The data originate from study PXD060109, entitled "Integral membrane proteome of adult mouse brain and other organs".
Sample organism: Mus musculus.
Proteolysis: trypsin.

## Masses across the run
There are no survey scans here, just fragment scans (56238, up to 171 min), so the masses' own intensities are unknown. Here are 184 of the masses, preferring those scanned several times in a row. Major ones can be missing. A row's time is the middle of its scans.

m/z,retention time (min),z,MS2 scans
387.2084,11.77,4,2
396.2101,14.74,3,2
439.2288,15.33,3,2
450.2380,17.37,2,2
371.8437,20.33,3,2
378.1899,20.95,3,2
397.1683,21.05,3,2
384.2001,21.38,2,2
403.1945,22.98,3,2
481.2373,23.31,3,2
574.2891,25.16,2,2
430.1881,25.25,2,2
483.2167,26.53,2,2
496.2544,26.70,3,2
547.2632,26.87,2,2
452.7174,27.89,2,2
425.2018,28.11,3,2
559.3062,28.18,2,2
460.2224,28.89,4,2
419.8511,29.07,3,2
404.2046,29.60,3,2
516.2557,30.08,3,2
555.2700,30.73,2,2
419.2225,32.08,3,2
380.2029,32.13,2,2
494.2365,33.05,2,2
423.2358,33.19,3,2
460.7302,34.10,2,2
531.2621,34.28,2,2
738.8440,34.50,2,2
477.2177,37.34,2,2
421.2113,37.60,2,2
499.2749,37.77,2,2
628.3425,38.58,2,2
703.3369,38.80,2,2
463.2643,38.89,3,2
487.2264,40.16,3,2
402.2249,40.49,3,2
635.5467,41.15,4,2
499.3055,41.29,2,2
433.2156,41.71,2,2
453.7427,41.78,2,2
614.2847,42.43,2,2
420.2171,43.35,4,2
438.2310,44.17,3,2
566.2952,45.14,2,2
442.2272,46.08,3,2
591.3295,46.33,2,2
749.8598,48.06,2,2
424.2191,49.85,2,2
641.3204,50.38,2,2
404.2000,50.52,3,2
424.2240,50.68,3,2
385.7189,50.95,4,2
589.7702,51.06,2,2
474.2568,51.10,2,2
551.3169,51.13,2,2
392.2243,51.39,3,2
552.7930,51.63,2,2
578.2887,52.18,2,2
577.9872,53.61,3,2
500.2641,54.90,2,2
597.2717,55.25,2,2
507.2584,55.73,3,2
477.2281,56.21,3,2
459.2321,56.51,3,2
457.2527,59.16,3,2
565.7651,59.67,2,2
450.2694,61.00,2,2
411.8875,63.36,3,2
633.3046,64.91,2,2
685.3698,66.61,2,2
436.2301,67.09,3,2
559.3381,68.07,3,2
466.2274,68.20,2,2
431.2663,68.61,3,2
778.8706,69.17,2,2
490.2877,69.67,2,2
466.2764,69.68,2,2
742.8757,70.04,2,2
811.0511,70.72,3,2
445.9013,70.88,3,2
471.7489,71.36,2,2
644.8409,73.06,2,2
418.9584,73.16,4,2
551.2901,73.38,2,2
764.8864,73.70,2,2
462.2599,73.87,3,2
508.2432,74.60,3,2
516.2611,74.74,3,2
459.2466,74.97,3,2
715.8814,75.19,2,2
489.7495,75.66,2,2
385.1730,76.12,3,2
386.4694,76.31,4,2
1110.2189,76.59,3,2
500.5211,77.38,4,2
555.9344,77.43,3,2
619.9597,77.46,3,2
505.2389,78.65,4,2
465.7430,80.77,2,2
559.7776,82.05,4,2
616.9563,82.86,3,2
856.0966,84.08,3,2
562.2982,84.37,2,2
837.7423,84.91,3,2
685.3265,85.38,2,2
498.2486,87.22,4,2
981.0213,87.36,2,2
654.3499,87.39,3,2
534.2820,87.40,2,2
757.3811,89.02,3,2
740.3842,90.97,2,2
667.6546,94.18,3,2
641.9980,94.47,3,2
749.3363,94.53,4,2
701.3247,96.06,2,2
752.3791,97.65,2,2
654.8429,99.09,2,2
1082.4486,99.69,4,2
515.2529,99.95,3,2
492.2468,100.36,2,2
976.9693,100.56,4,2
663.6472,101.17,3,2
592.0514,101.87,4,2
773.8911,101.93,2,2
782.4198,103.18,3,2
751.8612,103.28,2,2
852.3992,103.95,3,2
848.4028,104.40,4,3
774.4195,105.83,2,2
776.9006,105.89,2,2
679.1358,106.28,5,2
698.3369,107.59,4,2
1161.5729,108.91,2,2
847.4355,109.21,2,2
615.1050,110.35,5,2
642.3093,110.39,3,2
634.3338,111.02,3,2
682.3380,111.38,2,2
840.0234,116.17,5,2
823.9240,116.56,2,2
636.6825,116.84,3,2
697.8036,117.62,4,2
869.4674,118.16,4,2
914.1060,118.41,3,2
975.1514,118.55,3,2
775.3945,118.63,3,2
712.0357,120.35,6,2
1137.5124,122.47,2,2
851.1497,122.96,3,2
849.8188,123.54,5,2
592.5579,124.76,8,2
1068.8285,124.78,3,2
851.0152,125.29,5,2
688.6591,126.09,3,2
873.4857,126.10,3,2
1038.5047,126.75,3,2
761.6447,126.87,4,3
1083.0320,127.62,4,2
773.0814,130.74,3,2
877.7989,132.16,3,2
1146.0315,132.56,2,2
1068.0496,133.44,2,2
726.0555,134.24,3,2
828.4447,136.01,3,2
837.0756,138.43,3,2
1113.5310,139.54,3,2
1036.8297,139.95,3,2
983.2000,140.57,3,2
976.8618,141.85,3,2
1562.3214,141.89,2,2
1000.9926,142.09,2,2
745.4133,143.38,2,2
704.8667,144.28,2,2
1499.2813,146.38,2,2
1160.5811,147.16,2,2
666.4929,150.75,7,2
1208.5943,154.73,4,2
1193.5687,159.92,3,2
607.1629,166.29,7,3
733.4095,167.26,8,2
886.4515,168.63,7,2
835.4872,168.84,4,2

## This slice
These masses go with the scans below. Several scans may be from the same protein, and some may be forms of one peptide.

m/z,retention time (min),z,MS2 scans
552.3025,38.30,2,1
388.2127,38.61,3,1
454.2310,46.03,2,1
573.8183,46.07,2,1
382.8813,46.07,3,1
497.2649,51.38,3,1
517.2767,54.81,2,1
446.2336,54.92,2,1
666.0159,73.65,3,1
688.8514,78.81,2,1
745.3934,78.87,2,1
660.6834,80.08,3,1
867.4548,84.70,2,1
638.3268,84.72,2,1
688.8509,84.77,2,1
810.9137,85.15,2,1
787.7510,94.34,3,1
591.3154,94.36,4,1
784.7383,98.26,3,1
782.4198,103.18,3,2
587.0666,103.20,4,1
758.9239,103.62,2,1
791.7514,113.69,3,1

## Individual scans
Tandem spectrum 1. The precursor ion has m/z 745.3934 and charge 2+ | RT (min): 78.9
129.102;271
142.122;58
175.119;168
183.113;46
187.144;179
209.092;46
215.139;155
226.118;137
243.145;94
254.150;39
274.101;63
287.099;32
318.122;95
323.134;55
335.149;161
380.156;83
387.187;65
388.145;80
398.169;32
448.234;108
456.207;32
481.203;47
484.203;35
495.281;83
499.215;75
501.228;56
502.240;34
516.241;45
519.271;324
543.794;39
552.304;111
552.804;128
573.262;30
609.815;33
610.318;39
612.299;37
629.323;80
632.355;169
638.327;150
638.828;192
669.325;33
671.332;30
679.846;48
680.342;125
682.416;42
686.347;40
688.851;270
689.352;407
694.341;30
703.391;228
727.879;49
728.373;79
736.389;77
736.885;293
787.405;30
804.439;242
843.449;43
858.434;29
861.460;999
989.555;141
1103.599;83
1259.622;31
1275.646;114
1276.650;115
Interpreted peaks:
mz,ion
175.12,y1 +R
335.15,y2 +C(+57.02)
448.23,y3 +I
519.27,y4 +A
632.36,y5 +I
703.39,y6 +A
804.44,y7 +T
861.46,y8 +G
989.56,y9 +K
495.28,y9 2+
1103.60,y10 +N
552.30,y10 2+
609.82,y11 2+ +D
1275.65,y12 +G
638.33,y12 2+
688.85,y13 2+ +T
215.14,b2 +IT
387.19,b4 +GD
501.23,b5 +N
629.32,b6 +K
686.35,b7 +G
858.43,b9 +TA
318.12,y2-NH3
502.24,y4-NH3
843.45,y8-H2O
543.79,y10-NH3 2+
679.85,y13-H2O 2+
680.34,y13-NH3 2+
254.15,b3-H2O
484.20,b5-NH3
612.30,b6-NH3
669.33,b7-NH3
187.14,a2
736.39,parent-H2O 2+
736.89,parent-NH3 2+
243.15,int NK
274.10,int TGD
287.10,int GDN
388.15,int TGDN
552.80,y10 2+ iso1
610.32,y11 2+ iso1
638.83,y12 2+ iso1
689.35,y13 2+ iso1
1276.65,y12 iso1
First choice: ITGDNKGTAIAIC(+57.02)R (99%)
Protein: Sarcoplasmic/endoplasmic reticulum calcium ATPase 1 (Atp2a1, Q8R429)

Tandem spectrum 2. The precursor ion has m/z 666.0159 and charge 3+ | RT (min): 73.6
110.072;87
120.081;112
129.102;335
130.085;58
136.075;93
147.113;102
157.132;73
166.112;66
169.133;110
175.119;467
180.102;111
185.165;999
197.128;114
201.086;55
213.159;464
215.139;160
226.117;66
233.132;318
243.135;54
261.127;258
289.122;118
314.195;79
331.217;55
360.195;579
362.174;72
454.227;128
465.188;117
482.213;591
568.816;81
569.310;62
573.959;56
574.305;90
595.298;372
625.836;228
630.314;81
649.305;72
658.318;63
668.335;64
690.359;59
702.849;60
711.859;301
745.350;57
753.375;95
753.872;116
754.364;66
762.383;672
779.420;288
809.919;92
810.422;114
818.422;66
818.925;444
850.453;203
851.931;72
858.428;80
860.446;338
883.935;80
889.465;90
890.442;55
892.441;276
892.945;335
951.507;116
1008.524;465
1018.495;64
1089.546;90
Interpreted peaks:
mz,ion
175.12,y1 +R
331.22,y2 +R
166.11,y2 2+
482.21,y3 +C(+47.98)
595.30,y4 +I
779.42,y6 +IA
850.45,y7 +A
951.51,y8 +T
1008.52,y9 +G
568.82,y10 2+ +K
625.84,y11 2+ +N
711.86,y13 2+ +GD
762.38,y14 2+ +T
818.93,y15 2+ +I
892.44,y16 2+ +M(+15.99)
213.16,b2 +VI
360.20,b3 +M(+15.99)
314.20,y2-NH3
465.19,y3-NH3
649.31,y5-NH3
702.85,y13-H2O 2+
753.38,y14-H2O 2+
753.87,y14-NH3 2+
809.92,y15-H2O 2+
860.45,y16-CH4SO 2+
883.94,y16-NH3 2+
185.17,a2
197.13,int IT-H2O
215.14,int IT
233.13,int IM(+15.99)-CO
261.13,int IM(+15.99)
362.17,int M(+15.99)IT
810.42,y15-H2O 2+ iso1
892.95,y16 2+ iso1
First choice: VIM(+15.99)ITGDNKGTAIAIC(+47.98)RR (90%)
Protein: Sarcoplasmic/endoplasmic reticulum calcium ATPase 1 (Atp2a1, Q8R429)

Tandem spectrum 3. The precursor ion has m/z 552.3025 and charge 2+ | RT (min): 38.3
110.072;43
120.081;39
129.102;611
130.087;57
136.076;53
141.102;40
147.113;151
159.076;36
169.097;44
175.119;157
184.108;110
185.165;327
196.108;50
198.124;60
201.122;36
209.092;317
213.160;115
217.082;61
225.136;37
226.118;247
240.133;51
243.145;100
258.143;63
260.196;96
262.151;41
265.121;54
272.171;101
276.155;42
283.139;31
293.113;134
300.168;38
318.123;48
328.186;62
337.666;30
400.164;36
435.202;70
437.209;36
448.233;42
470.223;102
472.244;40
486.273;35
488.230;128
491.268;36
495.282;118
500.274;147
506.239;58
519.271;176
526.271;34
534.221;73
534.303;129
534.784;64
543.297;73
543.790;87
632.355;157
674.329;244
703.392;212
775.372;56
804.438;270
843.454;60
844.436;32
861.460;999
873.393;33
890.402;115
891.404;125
Against scan 1, this peptide measures about 386.18 Da lighter. The peaks in common include that scan's y1, y3, y4, y5, y6, y7, y8 and y9 2+. Moved by the same mass: scan 1's b6 to 243.15 (b2 here), b7 to 300.17 (b3 here).
Interpreted peaks:
mz,ion
175.12,y1 +R
448.23,y3 +IC(+57.02)
519.27,y4 +A
632.36,y5 +I
703.39,y6 +A
804.44,y7 +T
861.46,y8 +G
495.28,y9 2+ +K
243.15,b2 +NK
300.17,b3 +G
318.12,y2-NH3
843.45,y8-H2O
844.44,y8-NH3
486.27,y9-H2O 2+
225.14,b2-H2O
226.12,b2-NH3
283.14,b3-NH3
272.17,a3
543.30,parent-H2O 2+
543.79,parent-NH3 2+
159.08,int GT
First choice: NKGTAIAIC(+57.02)R (99%)
Protein: Sarcoplasmic/endoplasmic reticulum calcium ATPase 1 (Atp2a1, Q8R429)

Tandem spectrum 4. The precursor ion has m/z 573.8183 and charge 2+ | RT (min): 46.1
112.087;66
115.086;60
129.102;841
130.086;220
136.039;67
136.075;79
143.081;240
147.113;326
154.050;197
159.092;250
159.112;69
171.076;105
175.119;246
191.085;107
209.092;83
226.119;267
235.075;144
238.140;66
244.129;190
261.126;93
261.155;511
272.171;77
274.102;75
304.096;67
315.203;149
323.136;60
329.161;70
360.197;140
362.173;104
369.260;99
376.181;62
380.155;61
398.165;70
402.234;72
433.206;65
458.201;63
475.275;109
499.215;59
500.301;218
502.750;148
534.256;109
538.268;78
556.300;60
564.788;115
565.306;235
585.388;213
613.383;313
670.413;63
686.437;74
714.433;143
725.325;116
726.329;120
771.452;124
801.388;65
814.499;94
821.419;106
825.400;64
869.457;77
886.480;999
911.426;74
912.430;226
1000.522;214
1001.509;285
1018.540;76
Interpreted peaks:
mz,ion
147.11,y1 +K
261.16,y2 +N
376.18,y3 +D
433.21,y4 +G
534.26,y5 +T
369.26,b3 +RVI
500.30,b4 +M
613.38,b5 +I
714.43,b6 +T
771.45,b7 +G
886.48,b8 +D
1000.52,b9 +N
129.10,y1-H2O
130.09,y1-NH3
244.13,y2-NH3
869.46,b8-NH3
585.39,a5
686.44,a6
565.31,parent-NH3 2+
274.10,int TGD
112.09,imm(R-NH3)
First choice: RVIMITGDNK (99%)
Protein: Sarcoplasmic/endoplasmic reticulum calcium ATPase 1 (Atp2a1, Q8R429) (or a close relative)

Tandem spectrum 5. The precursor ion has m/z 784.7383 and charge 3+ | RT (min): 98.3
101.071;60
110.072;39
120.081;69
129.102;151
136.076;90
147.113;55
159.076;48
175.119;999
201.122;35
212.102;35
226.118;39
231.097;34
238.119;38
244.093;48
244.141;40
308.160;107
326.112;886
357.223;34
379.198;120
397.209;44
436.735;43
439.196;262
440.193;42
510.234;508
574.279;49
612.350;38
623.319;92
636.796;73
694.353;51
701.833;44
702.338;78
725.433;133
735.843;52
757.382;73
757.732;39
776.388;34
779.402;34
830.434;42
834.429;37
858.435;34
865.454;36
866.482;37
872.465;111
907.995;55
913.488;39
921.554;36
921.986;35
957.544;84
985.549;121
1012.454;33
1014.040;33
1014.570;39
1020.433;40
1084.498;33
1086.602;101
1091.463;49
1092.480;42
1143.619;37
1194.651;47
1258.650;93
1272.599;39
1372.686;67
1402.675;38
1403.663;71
Interpreted peaks:
mz,ion
175.12,y1 +R
326.11,y2 +C(+47.98)
439.20,y3 +I
510.23,y4 +A
623.32,y5 +I
694.35,y6 +A
244.09,b3 +DAG
612.35,b6 +IRV
725.43,b7 +I
872.47,b8 +M(+15.99)
436.74,b8 2+
985.55,b9 +I
1086.60,b10 +T
1143.62,b11 +G
1258.65,b12 +D
1372.69,b13 +N
779.40,b15 2+ +KG
865.45,b17 2+ +TA
921.99,b18 2+ +I
1014.04,b20 2+ +AI
921.55,b9-CH4SO
1194.65,b12-CH4SO
913.49,b18-NH3 2+
159.08,a2
First choice: DAGIRVIM(+15.99)ITGDNKGTAIAIC(+47.98)R (90%)
Protein: Sarcoplasmic/endoplasmic reticulum calcium ATPase 1 (Atp2a1, Q8R429)

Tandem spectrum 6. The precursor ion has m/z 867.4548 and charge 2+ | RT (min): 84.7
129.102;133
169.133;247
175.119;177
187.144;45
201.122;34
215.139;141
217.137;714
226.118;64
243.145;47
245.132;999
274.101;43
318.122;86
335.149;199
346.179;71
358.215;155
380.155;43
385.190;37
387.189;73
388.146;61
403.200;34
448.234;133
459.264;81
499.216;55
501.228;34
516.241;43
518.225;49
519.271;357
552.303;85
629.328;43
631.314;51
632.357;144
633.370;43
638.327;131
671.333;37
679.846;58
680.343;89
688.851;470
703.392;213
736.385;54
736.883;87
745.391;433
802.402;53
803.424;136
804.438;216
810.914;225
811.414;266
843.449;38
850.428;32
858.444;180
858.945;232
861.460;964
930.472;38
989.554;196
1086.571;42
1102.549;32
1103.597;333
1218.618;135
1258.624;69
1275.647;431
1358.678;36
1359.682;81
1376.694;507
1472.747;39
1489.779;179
Compared with scan 1, this peptide measures about 244.12 Da heavier. The peaks in common include scan 1's y7, y8, y9, y10, y10 2+, y12, y12 2+ and y13 2+. Moved by the same mass: that scan's b2 to 459.26 (b4 here), b4 to 631.31 (b6 here), b7 to 930.47 (b9 here), b9 to 1102.55 (b11 here).
Interpreted peaks:
mz,ion
175.12,y1 +R
335.15,y2 +C(+57.02)
448.23,y3 +I
519.27,y4 +A
632.36,y5 +I
703.39,y6 +A
804.44,y7 +T
861.46,y8 +G
989.55,y9 +K
1103.60,y10 +N
552.30,y10 2+
1218.62,y11 +D
1275.65,y12 +G
638.33,y12 2+
1376.69,y13 +T
688.85,y13 2+
1489.78,y14 +I
745.39,y14 2+
810.91,y15 2+ +M
245.13,b2 +IM
358.22,b3 +I
459.26,b4 +T
631.31,b6 +GD
930.47,b9 +NKG
1102.55,b11 +TA
318.12,y2-NH3
843.45,y8-H2O
1086.57,y10-NH3
1258.62,y12-NH3
629.33,y12-H2O 2+
1358.68,y13-H2O
679.85,y13-H2O 2+
680.34,y13-NH3 2+
1472.75,y14-NH3
736.39,y14-H2O 2+
736.88,y14-NH3 2+
802.40,y15-NH3 2+
217.14,a2
858.44,parent-H2O 2+
858.95,parent-NH3 2+
187.14,int IT-CO
215.14,int IT
243.15,int NK
274.10,int TGD
346.18,int MIT
387.19,int ITGD
388.15,int TGDN
403.20,int MITG
811.41,y15 2+ iso1
First choice: IMITGDNKGTAIAIC(+57.02)R (99%)
Protein: Sarcoplasmic/endoplasmic reticulum calcium ATPase 1 (Atp2a1, Q8R429)

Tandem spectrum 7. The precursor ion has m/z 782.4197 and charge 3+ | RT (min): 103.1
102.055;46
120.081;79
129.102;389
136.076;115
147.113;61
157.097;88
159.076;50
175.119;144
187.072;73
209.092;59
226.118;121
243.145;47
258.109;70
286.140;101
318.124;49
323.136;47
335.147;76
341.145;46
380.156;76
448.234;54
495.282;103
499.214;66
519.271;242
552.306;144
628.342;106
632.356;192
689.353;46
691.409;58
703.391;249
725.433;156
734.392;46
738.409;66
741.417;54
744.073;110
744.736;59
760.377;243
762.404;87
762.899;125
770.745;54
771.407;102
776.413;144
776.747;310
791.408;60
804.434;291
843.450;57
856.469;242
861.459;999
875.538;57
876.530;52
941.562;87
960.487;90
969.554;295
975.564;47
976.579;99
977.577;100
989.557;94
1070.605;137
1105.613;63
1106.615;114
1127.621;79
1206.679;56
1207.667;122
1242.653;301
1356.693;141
Against scan 6, the neutral mass is about 611.34 Da heavier. Recurring here: scan 6's y3, y4, y5, y6, y7, y8, y9 and y10 2+. Shifted by that mass: scan 6's b2 to 856.47 (b8 here), b3 to 969.55 (b9 here), b4 to 1070.61 (b10 here), b6 to 1242.65 (b12 here).
Interpreted peaks:
mz,ion
175.12,y1 +R
335.15,y2 +C(+57.02)
448.23,y3 +I
519.27,y4 +A
632.36,y5 +I
703.39,y6 +A
804.43,y7 +T
861.46,y8 +G
989.56,y9 +K
495.28,y9 2+
552.31,y10 2+ +N
744.07,y21 3+
187.07,b2 +DA
725.43,b7
856.47,b8 +M
969.55,b9 +I
1070.61,b10 +T
1127.62,b11 +G
1242.65,b12 +D
1356.69,b13 +N
771.41,b15 2+ +KG
318.12,y2-NH3
843.45,y8-H2O
1106.62,y21-H2O 2+
734.39,b14-NH3 2+
762.40,b15-H2O 2+
762.90,b15-NH3 2+
159.08,a2
941.56,a9
776.41,parent-H2O 3+
776.75,parent-NH3 3+
243.15,int NK
First choice: DAGIRVIMITGDNKGTAIAIC(+57.02)R (99%)
Protein: Sarcoplasmic/endoplasmic reticulum calcium ATPase 1 (Atp2a1, Q8R429)

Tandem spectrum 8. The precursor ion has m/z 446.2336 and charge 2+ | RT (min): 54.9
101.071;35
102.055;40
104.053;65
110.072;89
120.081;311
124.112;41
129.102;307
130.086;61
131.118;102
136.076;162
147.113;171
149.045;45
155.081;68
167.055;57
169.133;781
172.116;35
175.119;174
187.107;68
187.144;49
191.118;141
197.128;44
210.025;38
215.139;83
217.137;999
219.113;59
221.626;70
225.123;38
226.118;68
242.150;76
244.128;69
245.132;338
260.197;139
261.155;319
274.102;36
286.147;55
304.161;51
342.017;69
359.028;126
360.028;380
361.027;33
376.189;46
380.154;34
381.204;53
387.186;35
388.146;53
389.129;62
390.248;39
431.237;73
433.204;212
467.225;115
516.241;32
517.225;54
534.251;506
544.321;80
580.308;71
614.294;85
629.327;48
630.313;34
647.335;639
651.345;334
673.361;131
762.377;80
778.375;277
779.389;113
Against scan 4, this peptide measures about 255.17 Da lighter. Shared peaks include scan 4's y1, y2, y4 and y5. Moved by the same mass: that scan's b4 to 245.13 (b2 here).
Interpreted peaks:
mz,ion
147.11,y1 +K
261.16,y2 +N
433.20,y4 +GD
534.25,y5 +T
647.34,y6 +I
778.38,y7 +M
245.13,b2 +IM
129.10,y1-H2O
130.09,y1-NH3
244.13,y2-NH3
516.24,y5-H2O
517.23,y5-NH3
629.33,y6-H2O
630.31,y6-NH3
217.14,a2
187.14,int IT-CO
197.13,int IT-H2O
215.14,int IT
274.10,int TGD
387.19,int ITGD
388.15,int TGDN
104.05,imm(M)
First choice: IMITGDNK (99%)
Protein: Sarcoplasmic/endoplasmic reticulum calcium ATPase 1 (Atp2a1, Q8R429) (or a close relative)

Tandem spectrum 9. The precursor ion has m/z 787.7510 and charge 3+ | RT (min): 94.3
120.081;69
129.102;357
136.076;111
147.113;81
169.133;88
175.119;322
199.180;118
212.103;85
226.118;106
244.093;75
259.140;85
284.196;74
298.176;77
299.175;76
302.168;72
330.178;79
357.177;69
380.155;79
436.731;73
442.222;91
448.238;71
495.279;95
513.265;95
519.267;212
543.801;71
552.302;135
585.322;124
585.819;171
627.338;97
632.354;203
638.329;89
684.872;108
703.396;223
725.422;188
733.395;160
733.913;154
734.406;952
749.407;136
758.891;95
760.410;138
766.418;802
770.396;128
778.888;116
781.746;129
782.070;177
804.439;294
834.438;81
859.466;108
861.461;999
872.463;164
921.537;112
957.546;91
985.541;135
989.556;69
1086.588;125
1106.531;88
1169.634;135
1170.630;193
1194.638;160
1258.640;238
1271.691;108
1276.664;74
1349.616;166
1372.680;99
Compared with scan 5, this peptide measures about 9.04 Da heavier. The peaks in common include that scan's b7, b8, b8 2+, b9, b10, b12, b13 and y1. Moved by the same mass: that scan's y3 to 448.24, y4 to 519.27, y5 to 632.35, y6 to 703.40.
Interpreted peaks:
mz,ion
175.12,y1 +R
448.24,y3 +IC(+57.02)
519.27,y4 +A
632.35,y5 +I
703.40,y6 +A
804.44,y7 +T
861.46,y8 +G
989.56,y9 +K
495.28,y9 2+
552.30,y10 2+ +N
638.33,y12 2+ +GD
749.41,y21 3+
244.09,b3 +DAG
357.18,b4 +I
725.42,b7 +RVI
872.46,b8 +M(+15.99)
436.73,b8 2+
985.54,b9 +I
1086.59,b10 +T
543.80,b10 2+
1258.64,b12 +GD
1372.68,b13 +N
1194.64,b12-CH4SO
770.40,b15-H2O 2+
766.42,parent-CH4SO 3+
781.75,parent-H2O 3+
782.07,parent-NH3 3+
First choice: DAGIRVIM(+15.99)ITGDNKGTAIAIC(+57.02)R (99%)
Protein: Sarcoplasmic/endoplasmic reticulum calcium ATPase 1 (Atp2a1, Q8R429)

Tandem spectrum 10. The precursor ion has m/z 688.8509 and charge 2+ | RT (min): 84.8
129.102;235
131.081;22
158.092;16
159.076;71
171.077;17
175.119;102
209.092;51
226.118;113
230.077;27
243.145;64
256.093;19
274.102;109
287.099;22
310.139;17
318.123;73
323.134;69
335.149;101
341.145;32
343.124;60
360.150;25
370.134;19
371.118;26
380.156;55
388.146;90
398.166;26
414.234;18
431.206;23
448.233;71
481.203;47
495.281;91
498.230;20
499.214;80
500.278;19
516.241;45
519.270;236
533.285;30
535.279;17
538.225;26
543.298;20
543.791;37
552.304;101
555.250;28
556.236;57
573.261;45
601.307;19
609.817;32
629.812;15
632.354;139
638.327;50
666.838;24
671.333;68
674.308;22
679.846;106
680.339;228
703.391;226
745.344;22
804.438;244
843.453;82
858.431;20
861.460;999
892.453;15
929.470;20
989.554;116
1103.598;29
Against scan 1, this peptide measures about 113.09 Da lighter. The peaks in common include that scan's y7, y8, y9, y9 2+, y10, y10 2+, y11 2+ and y12 2+. Shifted by that mass: that scan's b4 to 274.10 (b3 here), b5 to 388.15 (b4 here), b6 to 516.24 (b5 here), b7 to 573.26 (b6 here), b9 to 745.34 (b8 here).
Interpreted peaks:
mz,ion
175.12,y1 +R
335.15,y2 +C(+57.02)
448.23,y3 +I
519.27,y4 +A
632.35,y5 +I
703.39,y6 +A
804.44,y7 +T
861.46,y8 +G
989.55,y9 +K
495.28,y9 2+
1103.60,y10 +N
552.30,y10 2+
609.82,y11 2+ +D
638.33,y12 2+ +G
159.08,b2 +TG
274.10,b3 +D
388.15,b4 +N
516.24,b5 +K
573.26,b6 +G
674.31,b7 +T
745.34,b8 +A
858.43,b9 +I
929.47,b10 +A
158.09,y1-NH3
318.12,y2-NH3
431.21,y3-NH3
843.45,y8-H2O
543.30,y10-H2O 2+
543.79,y10-NH3 2+
601.31,y11-NH3 2+
629.81,y12-NH3 2+
256.09,b3-H2O
370.13,b4-H2O
371.12,b4-NH3
498.23,b5-H2O
499.21,b5-NH3
555.25,b6-H2O
556.24,b6-NH3
131.08,a2
360.15,a4
679.85,parent-H2O 2+
680.34,parent-NH3 2+
230.08,int DN
243.15,int NK
287.10,int GDN
First choice: TGDNKGTAIAIC(+57.02)R (99%)
Protein: Sarcoplasmic/endoplasmic reticulum calcium ATPase 1 (Atp2a1, Q8R429)

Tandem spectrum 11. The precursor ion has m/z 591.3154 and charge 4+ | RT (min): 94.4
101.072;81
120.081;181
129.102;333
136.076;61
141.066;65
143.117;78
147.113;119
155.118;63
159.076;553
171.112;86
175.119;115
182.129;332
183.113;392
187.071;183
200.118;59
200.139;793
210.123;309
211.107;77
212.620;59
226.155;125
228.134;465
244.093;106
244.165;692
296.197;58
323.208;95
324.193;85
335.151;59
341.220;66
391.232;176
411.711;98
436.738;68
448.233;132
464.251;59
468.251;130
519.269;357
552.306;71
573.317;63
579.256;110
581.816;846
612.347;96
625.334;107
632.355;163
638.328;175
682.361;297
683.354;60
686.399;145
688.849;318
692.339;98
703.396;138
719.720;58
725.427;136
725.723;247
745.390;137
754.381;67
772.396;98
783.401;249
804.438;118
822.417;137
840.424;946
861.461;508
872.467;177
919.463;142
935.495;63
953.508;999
Interpreted peaks:
mz,ion
175.12,y1 +R
335.15,y2 +C(+57.02)
448.23,y3 +I
519.27,y4 +A
632.36,y5 +I
703.40,y6 +A
804.44,y7 +T
861.46,y8 +G
552.31,y10 2+ +NK
638.33,y12 2+ +GD
688.85,y13 2+ +T
745.39,y14 2+ +I
725.72,y20 3+
187.07,b2 +DA
244.09,b3 +G
612.35,b6 +IRV
725.43,b7 +I
872.47,b8 +M(+15.99)
436.74,b8 2+
159.08,a2
First choice: DAGIRVIM(+15.99)ITGDNKGTAIAIC(+57.02)R at M+1 (99%)
Protein: Sarcoplasmic/endoplasmic reticulum calcium ATPase 1 (Atp2a1, Q8R429)

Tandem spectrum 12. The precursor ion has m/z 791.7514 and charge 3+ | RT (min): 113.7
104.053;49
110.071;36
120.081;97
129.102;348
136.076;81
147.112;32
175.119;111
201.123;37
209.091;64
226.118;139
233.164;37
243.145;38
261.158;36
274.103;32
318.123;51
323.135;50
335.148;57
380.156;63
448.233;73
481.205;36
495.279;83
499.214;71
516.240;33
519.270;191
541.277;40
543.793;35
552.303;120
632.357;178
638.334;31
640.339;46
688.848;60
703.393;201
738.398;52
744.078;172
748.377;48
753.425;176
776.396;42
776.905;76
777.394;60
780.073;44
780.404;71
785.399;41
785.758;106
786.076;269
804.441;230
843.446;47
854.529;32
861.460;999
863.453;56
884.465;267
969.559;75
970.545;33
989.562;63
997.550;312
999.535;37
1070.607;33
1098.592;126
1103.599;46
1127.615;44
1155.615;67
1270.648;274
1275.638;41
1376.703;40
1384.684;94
Compared with scan 7, the neutral mass is about 28.00 Da heavier. Recurring here: scan 7's y5, y6, y7, y8, y9, y9 2+, y10 2+ and y21 3+. Moved by the same mass: scan 7's b7 to 753.43, b8 to 884.47, b9 to 997.55, b10 to 1098.59, b11 to 1155.62.
Interpreted peaks:
mz,ion
175.12,y1 +R
335.15,y2 +C(+57.02)
448.23,y3 +I
519.27,y4 +A
632.36,y5 +I
703.39,y6 +A
804.44,y7 +T
861.46,y8 +G
989.56,y9 +K
495.28,y9 2+
1103.60,y10 +N
552.30,y10 2+
1275.64,y12 +GD
638.33,y12 2+
1376.70,y13 +T
688.85,y13 2+
744.08,y21 3+
541.28,b5
640.34,b6 +V
753.43,b7 +I
884.47,b8 +M
997.55,b9 +I
1098.59,b10 +T
1155.62,b11 +G
1270.65,b12 +D
1384.68,b13 +N
785.40,b15 2+ +KG
318.12,y2-NH3
843.45,y8-H2O
543.79,y10-NH3 2+
748.38,b14-NH3 2+
776.40,b15-H2O 2+
776.91,b15-NH3 2+
969.56,a9
1070.61,a10
785.76,parent-H2O 3+
786.08,parent-NH3 3+
243.15,int NK
274.10,int TGD
104.05,imm(M)
First choice: (+27.99)-DAGIRVIMITGDNKGTAIAIC(+57.02)R (85%) or anything else (15%)
Protein: Sarcoplasmic/endoplasmic reticulum calcium ATPase 1 (Atp2a1, Q8R429)

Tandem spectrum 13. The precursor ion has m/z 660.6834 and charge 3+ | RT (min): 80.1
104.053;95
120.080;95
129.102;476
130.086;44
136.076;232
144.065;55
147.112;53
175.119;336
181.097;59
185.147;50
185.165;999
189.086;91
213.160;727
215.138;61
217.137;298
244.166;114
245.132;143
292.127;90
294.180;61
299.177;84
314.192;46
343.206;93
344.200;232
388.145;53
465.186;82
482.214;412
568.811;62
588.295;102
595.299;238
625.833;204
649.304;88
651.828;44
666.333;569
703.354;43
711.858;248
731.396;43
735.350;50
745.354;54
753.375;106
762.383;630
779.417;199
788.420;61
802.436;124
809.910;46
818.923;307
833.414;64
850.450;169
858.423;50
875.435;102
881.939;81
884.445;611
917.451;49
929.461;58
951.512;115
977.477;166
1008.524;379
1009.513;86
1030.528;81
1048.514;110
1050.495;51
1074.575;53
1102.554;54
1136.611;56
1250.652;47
Against scan 2, this peptide measures about 16.00 Da lighter. Recurring here: scan 2's y7, y8, y9, y10 2+, y11 2+, y13 2+, y14 2+ and y15 2+. Moved by the same mass, divided by the ion's charge: that scan's b3 to 344.20, y16 2+ to 884.45.
Interpreted peaks:
mz,ion
175.12,y1 +R
482.21,y3 +C(+47.98)R
595.30,y4 +I
666.33,y5 +A
779.42,y6 +I
850.45,y7 +A
951.51,y8 +T
1008.52,y9 +G
1136.61,y10 +K
568.81,y10 2+
1250.65,y11 +N
625.83,y11 2+
711.86,y13 2+ +GD
762.38,y14 2+ +T
818.92,y15 2+ +I
884.45,y16 2+ +M
213.16,b2 +VI
344.20,b3 +M
314.19,y2-NH3
465.19,y3-NH3
649.30,y5-NH3
753.38,y14-H2O 2+
809.91,y15-H2O 2+
875.44,y16-H2O 2+
185.17,a2
215.14,int IT
217.14,int IM-CO
245.13,int IM
388.15,int TGDN
104.05,imm(M)
First choice: VIMITGDNKGTAIAIC(+47.98)RR (90%)
Protein: Sarcoplasmic/endoplasmic reticulum calcium ATPase 1 (Atp2a1, Q8R429)

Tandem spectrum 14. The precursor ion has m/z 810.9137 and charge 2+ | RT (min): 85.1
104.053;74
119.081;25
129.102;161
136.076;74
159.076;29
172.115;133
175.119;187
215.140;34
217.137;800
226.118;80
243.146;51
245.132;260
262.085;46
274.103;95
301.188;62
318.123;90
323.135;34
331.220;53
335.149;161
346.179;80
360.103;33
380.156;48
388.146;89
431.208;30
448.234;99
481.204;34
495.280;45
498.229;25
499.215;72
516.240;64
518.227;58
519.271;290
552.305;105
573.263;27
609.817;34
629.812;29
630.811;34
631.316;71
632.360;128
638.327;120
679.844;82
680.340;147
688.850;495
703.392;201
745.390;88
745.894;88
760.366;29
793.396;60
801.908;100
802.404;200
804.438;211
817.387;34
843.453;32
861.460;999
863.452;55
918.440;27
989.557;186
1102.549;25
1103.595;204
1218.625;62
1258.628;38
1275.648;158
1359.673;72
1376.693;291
Compared with scan 6, this peptide measures about 113.08 Da lighter. Shared peaks include scan 6's y10, y10 2+, y11, y12, y12 2+, y13, y13 2+ and y14 2+. Moved by the same mass: scan 6's b3 to 245.13 (b2 here), b4 to 346.18 (b3 here), b6 to 518.23 (b5 here), b9 to 817.39 (b8 here).
Interpreted peaks:
mz,ion
175.12,y1 +R
335.15,y2 +C(+57.02)
448.23,y3 +I
519.27,y4 +A
632.36,y5 +I
703.39,y6 +A
804.44,y7 +T
861.46,y8 +G
989.56,y9 +K
495.28,y9 2+
1103.60,y10 +N
552.31,y10 2+
1218.63,y11 +D
609.82,y11 2+
1275.65,y12 +G
638.33,y12 2+
1376.69,y13 +T
688.85,y13 2+
745.39,y14 2+ +I
245.13,b2 +MI
346.18,b3 +T
518.23,b5 +GD
760.37,b7 +NK
817.39,b8 +G
918.44,b9 +T
1102.55,b11 +AI
318.12,y2-NH3
431.21,y3-NH3
843.45,y8-H2O
1258.63,y12-NH3
629.81,y12-NH3 2+
1359.67,y13-NH3
679.84,y13-H2O 2+
680.34,y13-NH3 2+
217.14,a2
801.91,parent-H2O 2+
802.40,parent-NH3 2+
159.08,int TG
215.14,int IT
243.15,int NK
274.10,int TGD
388.15,int TGDN
104.05,imm(M)
745.89,y14 2+ iso1
First choice: MITGDNKGTAIAIC(+57.02)R (99%)
Protein: Sarcoplasmic/endoplasmic reticulum calcium ATPase 1 (Atp2a1, Q8R429)

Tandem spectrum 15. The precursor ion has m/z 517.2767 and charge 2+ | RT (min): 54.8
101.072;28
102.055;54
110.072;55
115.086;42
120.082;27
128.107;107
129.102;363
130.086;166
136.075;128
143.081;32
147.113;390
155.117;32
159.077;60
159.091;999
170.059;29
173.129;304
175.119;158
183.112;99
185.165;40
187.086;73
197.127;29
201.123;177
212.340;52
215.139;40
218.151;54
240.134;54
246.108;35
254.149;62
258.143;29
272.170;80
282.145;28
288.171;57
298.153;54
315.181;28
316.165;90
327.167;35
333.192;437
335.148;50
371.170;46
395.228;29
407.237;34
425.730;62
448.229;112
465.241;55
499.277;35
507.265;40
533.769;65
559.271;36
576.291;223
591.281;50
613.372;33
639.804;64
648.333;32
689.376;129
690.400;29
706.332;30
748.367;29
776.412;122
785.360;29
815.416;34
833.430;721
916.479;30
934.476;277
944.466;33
Interpreted peaks:
mz,ion
175.12,y1 +R
335.15,y2 +C(+57.02)
448.23,y3 +L
576.29,y4 +Q
689.38,y5 +I
776.41,y6 +S
833.43,y7 +G
934.48,y8 +T
201.12,b2 +VT
258.14,b3 +G
559.27,y4-NH3
815.42,y7-H2O
183.11,b2-H2O
240.13,b3-H2O
327.17,b4-H2O
173.13,a2
246.11,int TGS
101.07,imm(Q)
First choice: VTGSIQLC(+57.02)R (99%)
Protein: Sarcoplasmic/endoplasmic reticulum calcium ATPase 1 (Atp2a1, Q8R429)

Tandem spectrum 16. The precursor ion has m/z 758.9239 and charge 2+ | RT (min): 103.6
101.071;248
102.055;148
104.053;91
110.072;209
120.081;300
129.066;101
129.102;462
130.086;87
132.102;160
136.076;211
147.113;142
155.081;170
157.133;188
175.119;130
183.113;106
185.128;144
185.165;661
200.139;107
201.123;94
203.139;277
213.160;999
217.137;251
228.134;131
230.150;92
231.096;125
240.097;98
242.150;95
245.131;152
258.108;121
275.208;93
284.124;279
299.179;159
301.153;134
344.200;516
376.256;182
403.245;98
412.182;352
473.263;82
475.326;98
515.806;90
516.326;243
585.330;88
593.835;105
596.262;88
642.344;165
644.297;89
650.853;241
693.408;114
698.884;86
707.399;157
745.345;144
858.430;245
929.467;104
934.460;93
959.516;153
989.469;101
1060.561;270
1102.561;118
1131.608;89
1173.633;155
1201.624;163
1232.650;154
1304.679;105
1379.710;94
Against scan 13, this peptide measures about 463.20 Da lighter. Recurring here: scan 13's b2 and b3. Moved by the same mass: that scan's y4 to 132.10 (y1 here), y5 to 203.14 (y2 here).
Interpreted peaks:
mz,ion
132.10,y1 +I
203.14,y2 +A
959.52,y10
1060.56,y11 +T
1304.68,y13 +MI
213.16,b2 +VI
344.20,b3 +M
1201.62,b12
185.13,y2-H2O
185.17,a2
1173.63,a12
104.05,imm(M)
First choice: VIMITGDNKGTAIAI (99%)
Protein: Sarcoplasmic/endoplasmic reticulum calcium ATPase 1 (Atp2a1, Q8R429)

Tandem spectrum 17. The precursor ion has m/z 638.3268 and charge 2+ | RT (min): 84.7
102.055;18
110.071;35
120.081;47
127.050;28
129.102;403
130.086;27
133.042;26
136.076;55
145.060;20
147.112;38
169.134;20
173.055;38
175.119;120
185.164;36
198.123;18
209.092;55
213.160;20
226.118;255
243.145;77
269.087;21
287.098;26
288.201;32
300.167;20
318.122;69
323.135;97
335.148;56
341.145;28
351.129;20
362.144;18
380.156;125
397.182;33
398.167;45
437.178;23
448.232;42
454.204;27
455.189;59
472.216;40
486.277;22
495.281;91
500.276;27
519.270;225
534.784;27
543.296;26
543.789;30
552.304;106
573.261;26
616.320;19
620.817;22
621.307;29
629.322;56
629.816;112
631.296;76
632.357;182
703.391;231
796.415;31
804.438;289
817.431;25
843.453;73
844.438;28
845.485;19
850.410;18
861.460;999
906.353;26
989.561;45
Against scan 10, the neutral mass is about 101.05 Da lighter. The peaks in common include scan 10's y4, y5, y6, y7, y8, y9, y9 2+ and y10 2+. Shifted by that mass: that scan's b3 to 173.06 (b2 here), b4 to 287.10 (b3 here), b6 to 472.22 (b5 here), b7 to 573.26 (b6 here).
Interpreted peaks:
mz,ion
175.12,y1 +R
335.15,y2 +C(+57.02)
448.23,y3 +I
519.27,y4 +A
632.36,y5 +I
703.39,y6 +A
804.44,y7 +T
861.46,y8 +G
989.56,y9 +K
495.28,y9 2+
552.30,y10 2+ +N
173.06,b2 +GD
287.10,b3 +N
472.22,b5 +KG
573.26,b6 +T
318.12,y2-NH3
843.45,y8-H2O
844.44,y8-NH3
486.28,y9-H2O 2+
543.30,y10-H2O 2+
543.79,y10-NH3 2+
269.09,b3-H2O
397.18,b4-H2O
398.17,b4-NH3
454.20,b5-H2O
455.19,b5-NH3
145.06,a2
629.32,parent-H2O 2+
629.82,parent-NH3 2+
243.15,int NK
300.17,int NKG
133.04,imm(C(cam))
First choice: GDNKGTAIAIC(+57.02)R (99%)
Protein: Sarcoplasmic/endoplasmic reticulum calcium ATPase 1 (Atp2a1, Q8R429)

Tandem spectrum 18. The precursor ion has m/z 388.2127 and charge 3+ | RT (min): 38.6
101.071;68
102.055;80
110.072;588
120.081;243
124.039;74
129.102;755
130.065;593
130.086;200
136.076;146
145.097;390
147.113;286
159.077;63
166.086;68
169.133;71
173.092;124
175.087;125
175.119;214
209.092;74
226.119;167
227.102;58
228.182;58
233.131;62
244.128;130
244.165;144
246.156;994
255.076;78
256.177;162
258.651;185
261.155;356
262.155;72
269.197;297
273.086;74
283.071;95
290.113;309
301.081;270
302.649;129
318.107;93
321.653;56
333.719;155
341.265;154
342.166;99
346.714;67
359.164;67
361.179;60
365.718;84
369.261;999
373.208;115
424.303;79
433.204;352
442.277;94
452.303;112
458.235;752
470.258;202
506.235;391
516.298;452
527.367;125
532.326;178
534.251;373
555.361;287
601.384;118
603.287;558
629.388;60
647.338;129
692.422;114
Relative to scan 4, the neutral mass is about 15.99 Da heavier. Recurring here: scan 4's b3, y1, y2, y4 and y5. Shifted by that mass: that scan's b4 to 516.30.
Interpreted peaks:
mz,ion
147.11,y1 +K
261.16,y2 +N
433.20,y4 +GD
534.25,y5 +T
647.34,y6 +I
256.18,b2 +RV
369.26,b3 +I
516.30,b4 +M(+15.99)
258.65,b4 2+
365.72,b6 2+ +IT
129.10,y1-H2O
130.09,y1-NH3
244.13,y2-NH3
120.08,b2-NH3 2+
228.18,a2
341.27,a3
First choice: RVIM(+15.99)ITGDNK (99%)
Protein: Sarcoplasmic/endoplasmic reticulum calcium ATPase 1 (Atp2a1, Q8R429) (or a close relative)

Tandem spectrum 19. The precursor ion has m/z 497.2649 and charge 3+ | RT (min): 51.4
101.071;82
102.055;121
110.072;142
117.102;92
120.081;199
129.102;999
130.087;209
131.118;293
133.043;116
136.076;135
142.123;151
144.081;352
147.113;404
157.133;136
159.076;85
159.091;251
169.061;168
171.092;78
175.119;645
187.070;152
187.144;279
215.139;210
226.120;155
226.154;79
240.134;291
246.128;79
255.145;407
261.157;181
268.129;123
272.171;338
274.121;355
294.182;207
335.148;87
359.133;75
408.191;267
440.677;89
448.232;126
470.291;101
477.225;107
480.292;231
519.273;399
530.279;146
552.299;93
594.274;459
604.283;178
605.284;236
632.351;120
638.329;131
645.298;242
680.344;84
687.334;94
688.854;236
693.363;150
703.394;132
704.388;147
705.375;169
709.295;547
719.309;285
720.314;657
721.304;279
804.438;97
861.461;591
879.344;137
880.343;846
Same neutral mass as scan 1, at another charge, but 27 min earlier. Shared peaks include scan 1's y4, y5, y6, y7, y8, y10 2+, y12 2+ and y13 2+.
Interpreted peaks:
mz,ion
175.12,y1 +R
335.15,y2 +C(+57.02)
448.23,y3 +I
519.27,y4 +A
632.35,y5 +I
703.39,y6 +A
804.44,y7 +T
861.46,y8 +G
552.30,y10 2+ +NK
638.33,y12 2+ +GD
688.85,y13 2+ +T
215.14,b2 +IT
680.34,y13-NH3 2+
187.14,a2
133.04,imm(C(cam))
First choice: ITGDNKGTAIAIC(+57.02)R (99%)
Protein: Sarcoplasmic/endoplasmic reticulum calcium ATPase 1 (Atp2a1, Q8R429)

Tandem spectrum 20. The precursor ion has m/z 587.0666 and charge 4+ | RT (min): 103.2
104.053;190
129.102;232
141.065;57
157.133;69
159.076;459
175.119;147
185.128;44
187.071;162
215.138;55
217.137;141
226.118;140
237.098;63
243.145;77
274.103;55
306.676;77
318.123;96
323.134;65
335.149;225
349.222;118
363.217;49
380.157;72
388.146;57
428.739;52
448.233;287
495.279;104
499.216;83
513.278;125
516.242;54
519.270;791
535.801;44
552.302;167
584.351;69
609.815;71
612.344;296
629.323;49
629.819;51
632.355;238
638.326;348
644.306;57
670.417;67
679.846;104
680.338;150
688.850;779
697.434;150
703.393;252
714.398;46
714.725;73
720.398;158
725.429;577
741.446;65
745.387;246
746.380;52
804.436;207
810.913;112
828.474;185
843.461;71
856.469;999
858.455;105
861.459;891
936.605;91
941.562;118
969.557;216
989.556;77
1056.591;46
Same neutral mass as scan 7, at another charge and at about the same time. The peaks in common include that scan's y4, y5, y6, y7, y8, y9, y9 2+ and y10 2+.
Interpreted peaks:
mz,ion
175.12,y1 +R
335.15,y2 +C(+57.02)
448.23,y3 +I
519.27,y4 +A
632.36,y5 +I
703.39,y6 +A
804.44,y7 +T
861.46,y8 +G
989.56,y9 +K
495.28,y9 2+
552.30,y10 2+ +N
609.82,y11 2+ +D
638.33,y12 2+ +G
688.85,y13 2+ +T
745.39,y14 2+ +I
810.91,y15 2+ +M
720.40,y20 3+
187.07,b2 +DA
513.28,b5 +GIR
612.34,b6 +V
306.68,b6 2+
725.43,b7 +I
363.22,b7 2+
856.47,b8 +M
428.74,b8 2+
969.56,b9 +I
535.80,b10 2+ +T
318.12,y2-NH3
629.32,y12-H2O 2+
629.82,y12-NH3 2+
679.85,y13-H2O 2+
680.34,y13-NH3 2+
858.46,y16-H2O 2+
159.08,a2
584.35,a6
697.43,a7
828.47,a8
941.56,a9
157.13,int AI-CO
185.13,int AI
215.14,int IT
243.15,int NK
274.10,int TGD
388.15,int TGDN
104.05,imm(M)
First choice: DAGIRVIMITGDNKGTAIAIC(+57.02)R (99%)
Protein: Sarcoplasmic/endoplasmic reticulum calcium ATPase 1 (Atp2a1, Q8R429)

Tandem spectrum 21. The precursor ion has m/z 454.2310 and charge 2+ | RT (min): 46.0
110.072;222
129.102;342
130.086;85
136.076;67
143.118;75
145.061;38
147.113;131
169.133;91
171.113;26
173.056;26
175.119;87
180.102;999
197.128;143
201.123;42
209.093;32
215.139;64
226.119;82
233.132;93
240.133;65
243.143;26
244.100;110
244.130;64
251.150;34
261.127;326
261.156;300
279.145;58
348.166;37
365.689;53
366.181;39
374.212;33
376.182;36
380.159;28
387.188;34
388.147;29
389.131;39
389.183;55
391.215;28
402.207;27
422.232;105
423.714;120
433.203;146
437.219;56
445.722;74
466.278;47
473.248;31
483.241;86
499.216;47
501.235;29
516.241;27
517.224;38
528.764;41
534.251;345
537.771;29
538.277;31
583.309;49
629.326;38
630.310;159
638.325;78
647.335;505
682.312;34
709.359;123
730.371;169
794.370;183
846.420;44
Relative to scan 8, this peptide measures about 15.99 Da heavier. Recurring here: that scan's y1, y2, y4, y5 and y6. Moved by the same mass: that scan's b2 to 261.13, y7 to 794.37.
Interpreted peaks:
mz,ion
147.11,y1 +K
261.16,y2 +N
376.18,y3 +D
433.20,y4 +G
534.25,y5 +T
647.34,y6 +I
794.37,y7 +M(+15.99)
261.13,b2 +IM(+15.99)
374.21,b3 +I
129.10,y1-H2O
130.09,y1-NH3
243.14,y2-H2O
244.13,y2-NH3
516.24,y5-H2O
517.22,y5-NH3
629.33,y6-H2O
630.31,y6-NH3
730.37,y7-CH4SO
197.13,b2-CH4SO
583.31,b6-CH4SO
233.13,a2
422.23,parent-CH4SO 2+
445.72,parent-NH3 2+
387.19,int ITGD
388.15,int TGDN
First choice: IM(+15.99)ITGDNK (99%)
Protein: Sarcoplasmic/endoplasmic reticulum calcium ATPase 1 (Atp2a1, Q8R429) (or a close relative)

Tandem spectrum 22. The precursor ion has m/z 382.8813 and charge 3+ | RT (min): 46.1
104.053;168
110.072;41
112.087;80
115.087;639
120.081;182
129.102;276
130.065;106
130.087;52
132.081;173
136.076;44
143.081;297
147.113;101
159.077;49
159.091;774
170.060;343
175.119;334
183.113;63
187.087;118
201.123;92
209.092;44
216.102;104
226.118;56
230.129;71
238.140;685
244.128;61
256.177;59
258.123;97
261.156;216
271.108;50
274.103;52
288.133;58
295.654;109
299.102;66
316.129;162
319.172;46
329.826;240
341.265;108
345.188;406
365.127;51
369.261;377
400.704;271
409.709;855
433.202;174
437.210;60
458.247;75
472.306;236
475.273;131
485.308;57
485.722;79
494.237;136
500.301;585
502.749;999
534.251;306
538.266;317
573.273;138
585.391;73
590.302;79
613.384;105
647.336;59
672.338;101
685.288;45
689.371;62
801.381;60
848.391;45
The same neutral mass as scan 4, at another charge and at about the same time. Shared peaks include scan 4's b3, b4, b5, y1, y2, y4 and y5.
Interpreted peaks:
mz,ion
147.11,y1 +K
261.16,y2 +N
433.20,y4 +GD
534.25,y5 +T
647.34,y6 +I
256.18,b2 +RV
369.26,b3 +I
500.30,b4 +M
613.38,b5 +I
129.10,y1-H2O
130.09,y1-NH3
244.13,y2-NH3
120.08,b2-NH3 2+
341.27,a3
472.31,a4
585.39,a5
274.10,int TGD
104.05,imm(M)
112.09,imm(R-NH3)
First choice: RVIMITGDNK (99%)
Protein: Sarcoplasmic/endoplasmic reticulum calcium ATPase 1 (Atp2a1, Q8R429) (or a close relative)

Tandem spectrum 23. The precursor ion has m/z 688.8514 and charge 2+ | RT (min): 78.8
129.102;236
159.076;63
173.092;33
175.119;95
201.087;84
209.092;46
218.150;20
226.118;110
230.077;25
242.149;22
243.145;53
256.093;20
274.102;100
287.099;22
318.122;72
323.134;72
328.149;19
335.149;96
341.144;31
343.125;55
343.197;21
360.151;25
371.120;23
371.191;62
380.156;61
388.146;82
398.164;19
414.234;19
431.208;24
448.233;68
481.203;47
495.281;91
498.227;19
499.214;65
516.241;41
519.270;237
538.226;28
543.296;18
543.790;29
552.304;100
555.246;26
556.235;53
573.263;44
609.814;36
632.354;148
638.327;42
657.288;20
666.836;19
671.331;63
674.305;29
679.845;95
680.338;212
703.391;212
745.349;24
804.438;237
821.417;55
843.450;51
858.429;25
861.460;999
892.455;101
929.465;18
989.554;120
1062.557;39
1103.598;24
The same precursor as scan 10, but 6 min earlier. Shared peaks include that scan's y7, y8, y9, y9 2+, y10, y10 2+, y11 2+ and y12 2+.
Interpreted peaks:
mz,ion
175.12,y1 +R
335.15,y2 +C(+57.02)
448.23,y3 +I
519.27,y4 +A
632.35,y5 +I
703.39,y6 +A
804.44,y7 +T
861.46,y8 +G
989.55,y9 +K
495.28,y9 2+
1103.60,y10 +N
552.30,y10 2+
609.81,y11 2+ +D
638.33,y12 2+ +G
159.08,b2 +TG
274.10,b3 +D
388.15,b4 +N
516.24,b5 +K
573.26,b6 +G
674.31,b7 +T
745.35,b8 +A
858.43,b9 +I
929.47,b10 +A
318.12,y2-NH3
431.21,y3-NH3
843.45,y8-H2O
543.30,y10-H2O 2+
543.79,y10-NH3 2+
256.09,b3-H2O
371.12,b4-NH3
498.23,b5-H2O
499.21,b5-NH3
555.25,b6-H2O
556.24,b6-NH3
657.29,b7-NH3
360.15,a4
679.85,parent-H2O 2+
680.34,parent-NH3 2+
173.09,int TA
230.08,int DN
243.15,int NK
287.10,int GDN
343.20,int GTAI
First choice: TGDNKGTAIAIC(+57.02)R (99%)
Protein: Sarcoplasmic/endoplasmic reticulum calcium ATPase 1 (Atp2a1, Q8R429)

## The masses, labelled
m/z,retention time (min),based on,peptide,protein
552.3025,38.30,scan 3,NKGTAIAIC(+57.02)R,Atp2a1
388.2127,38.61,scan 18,RVIM(+15.99)ITGDNK,Atp2a1 (or a close relative)
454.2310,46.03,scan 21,IM(+15.99)ITGDNK,Atp2a1 (or a close relative)
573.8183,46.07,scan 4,RVIMITGDNK,Atp2a1 (or a close relative)
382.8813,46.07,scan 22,RVIMITGDNK,Atp2a1 (or a close relative)
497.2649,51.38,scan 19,ITGDNKGTAIAIC(+57.02)R,Atp2a1
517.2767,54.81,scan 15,VTGSIQLC(+57.02)R,Atp2a1
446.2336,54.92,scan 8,IMITGDNK,Atp2a1 (or a close relative)
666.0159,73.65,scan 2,VIM(+15.99)ITGDNKGTAIAIC(+47.98)RR,Atp2a1
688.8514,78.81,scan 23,TGDNKGTAIAIC(+57.02)R,Atp2a1
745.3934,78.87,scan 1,ITGDNKGTAIAIC(+57.02)R,Atp2a1
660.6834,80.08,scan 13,VIMITGDNKGTAIAIC(+47.98)RR,Atp2a1
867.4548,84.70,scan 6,IMITGDNKGTAIAIC(+57.02)R,Atp2a1
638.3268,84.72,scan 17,GDNKGTAIAIC(+57.02)R,Atp2a1
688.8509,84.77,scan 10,TGDNKGTAIAIC(+57.02)R,Atp2a1
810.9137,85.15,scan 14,MITGDNKGTAIAIC(+57.02)R,Atp2a1
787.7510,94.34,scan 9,DAGIRVIM(+15.99)ITGDNKGTAIAIC(+57.02)R,Atp2a1
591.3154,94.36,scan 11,DAGIRVIM(+15.99)ITGDNKGTAIAIC(+57.02)R at M+1,Atp2a1
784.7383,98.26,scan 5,DAGIRVIM(+15.99)ITGDNKGTAIAIC(+47.98)R,Atp2a1
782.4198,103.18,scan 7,DAGIRVIMITGDNKGTAIAIC(+57.02)R,Atp2a1
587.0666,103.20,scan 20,DAGIRVIMITGDNKGTAIAIC(+57.02)R,Atp2a1
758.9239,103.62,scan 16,VIMITGDNKGTAIAI,Atp2a1
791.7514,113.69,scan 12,(+27.99)-DAGIRVIMITGDNKGTAIAIC(+57.02)R,Atp2a1

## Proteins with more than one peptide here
- Scans 1, 2, 3, 4, 5, 6, 7, 8, 9, 10, 11, 12, 13, 14, 15, 16, 17, 18, 19, 20, 21, 22 and 23: 12 peptides of Sarcoplasmic/endoplasmic reticulum calcium ATPase 1 (Atp2a1, Q8R429). These scans cover residues 607-638 of its 994 residues. 2 of the peptides could also come from a close relative.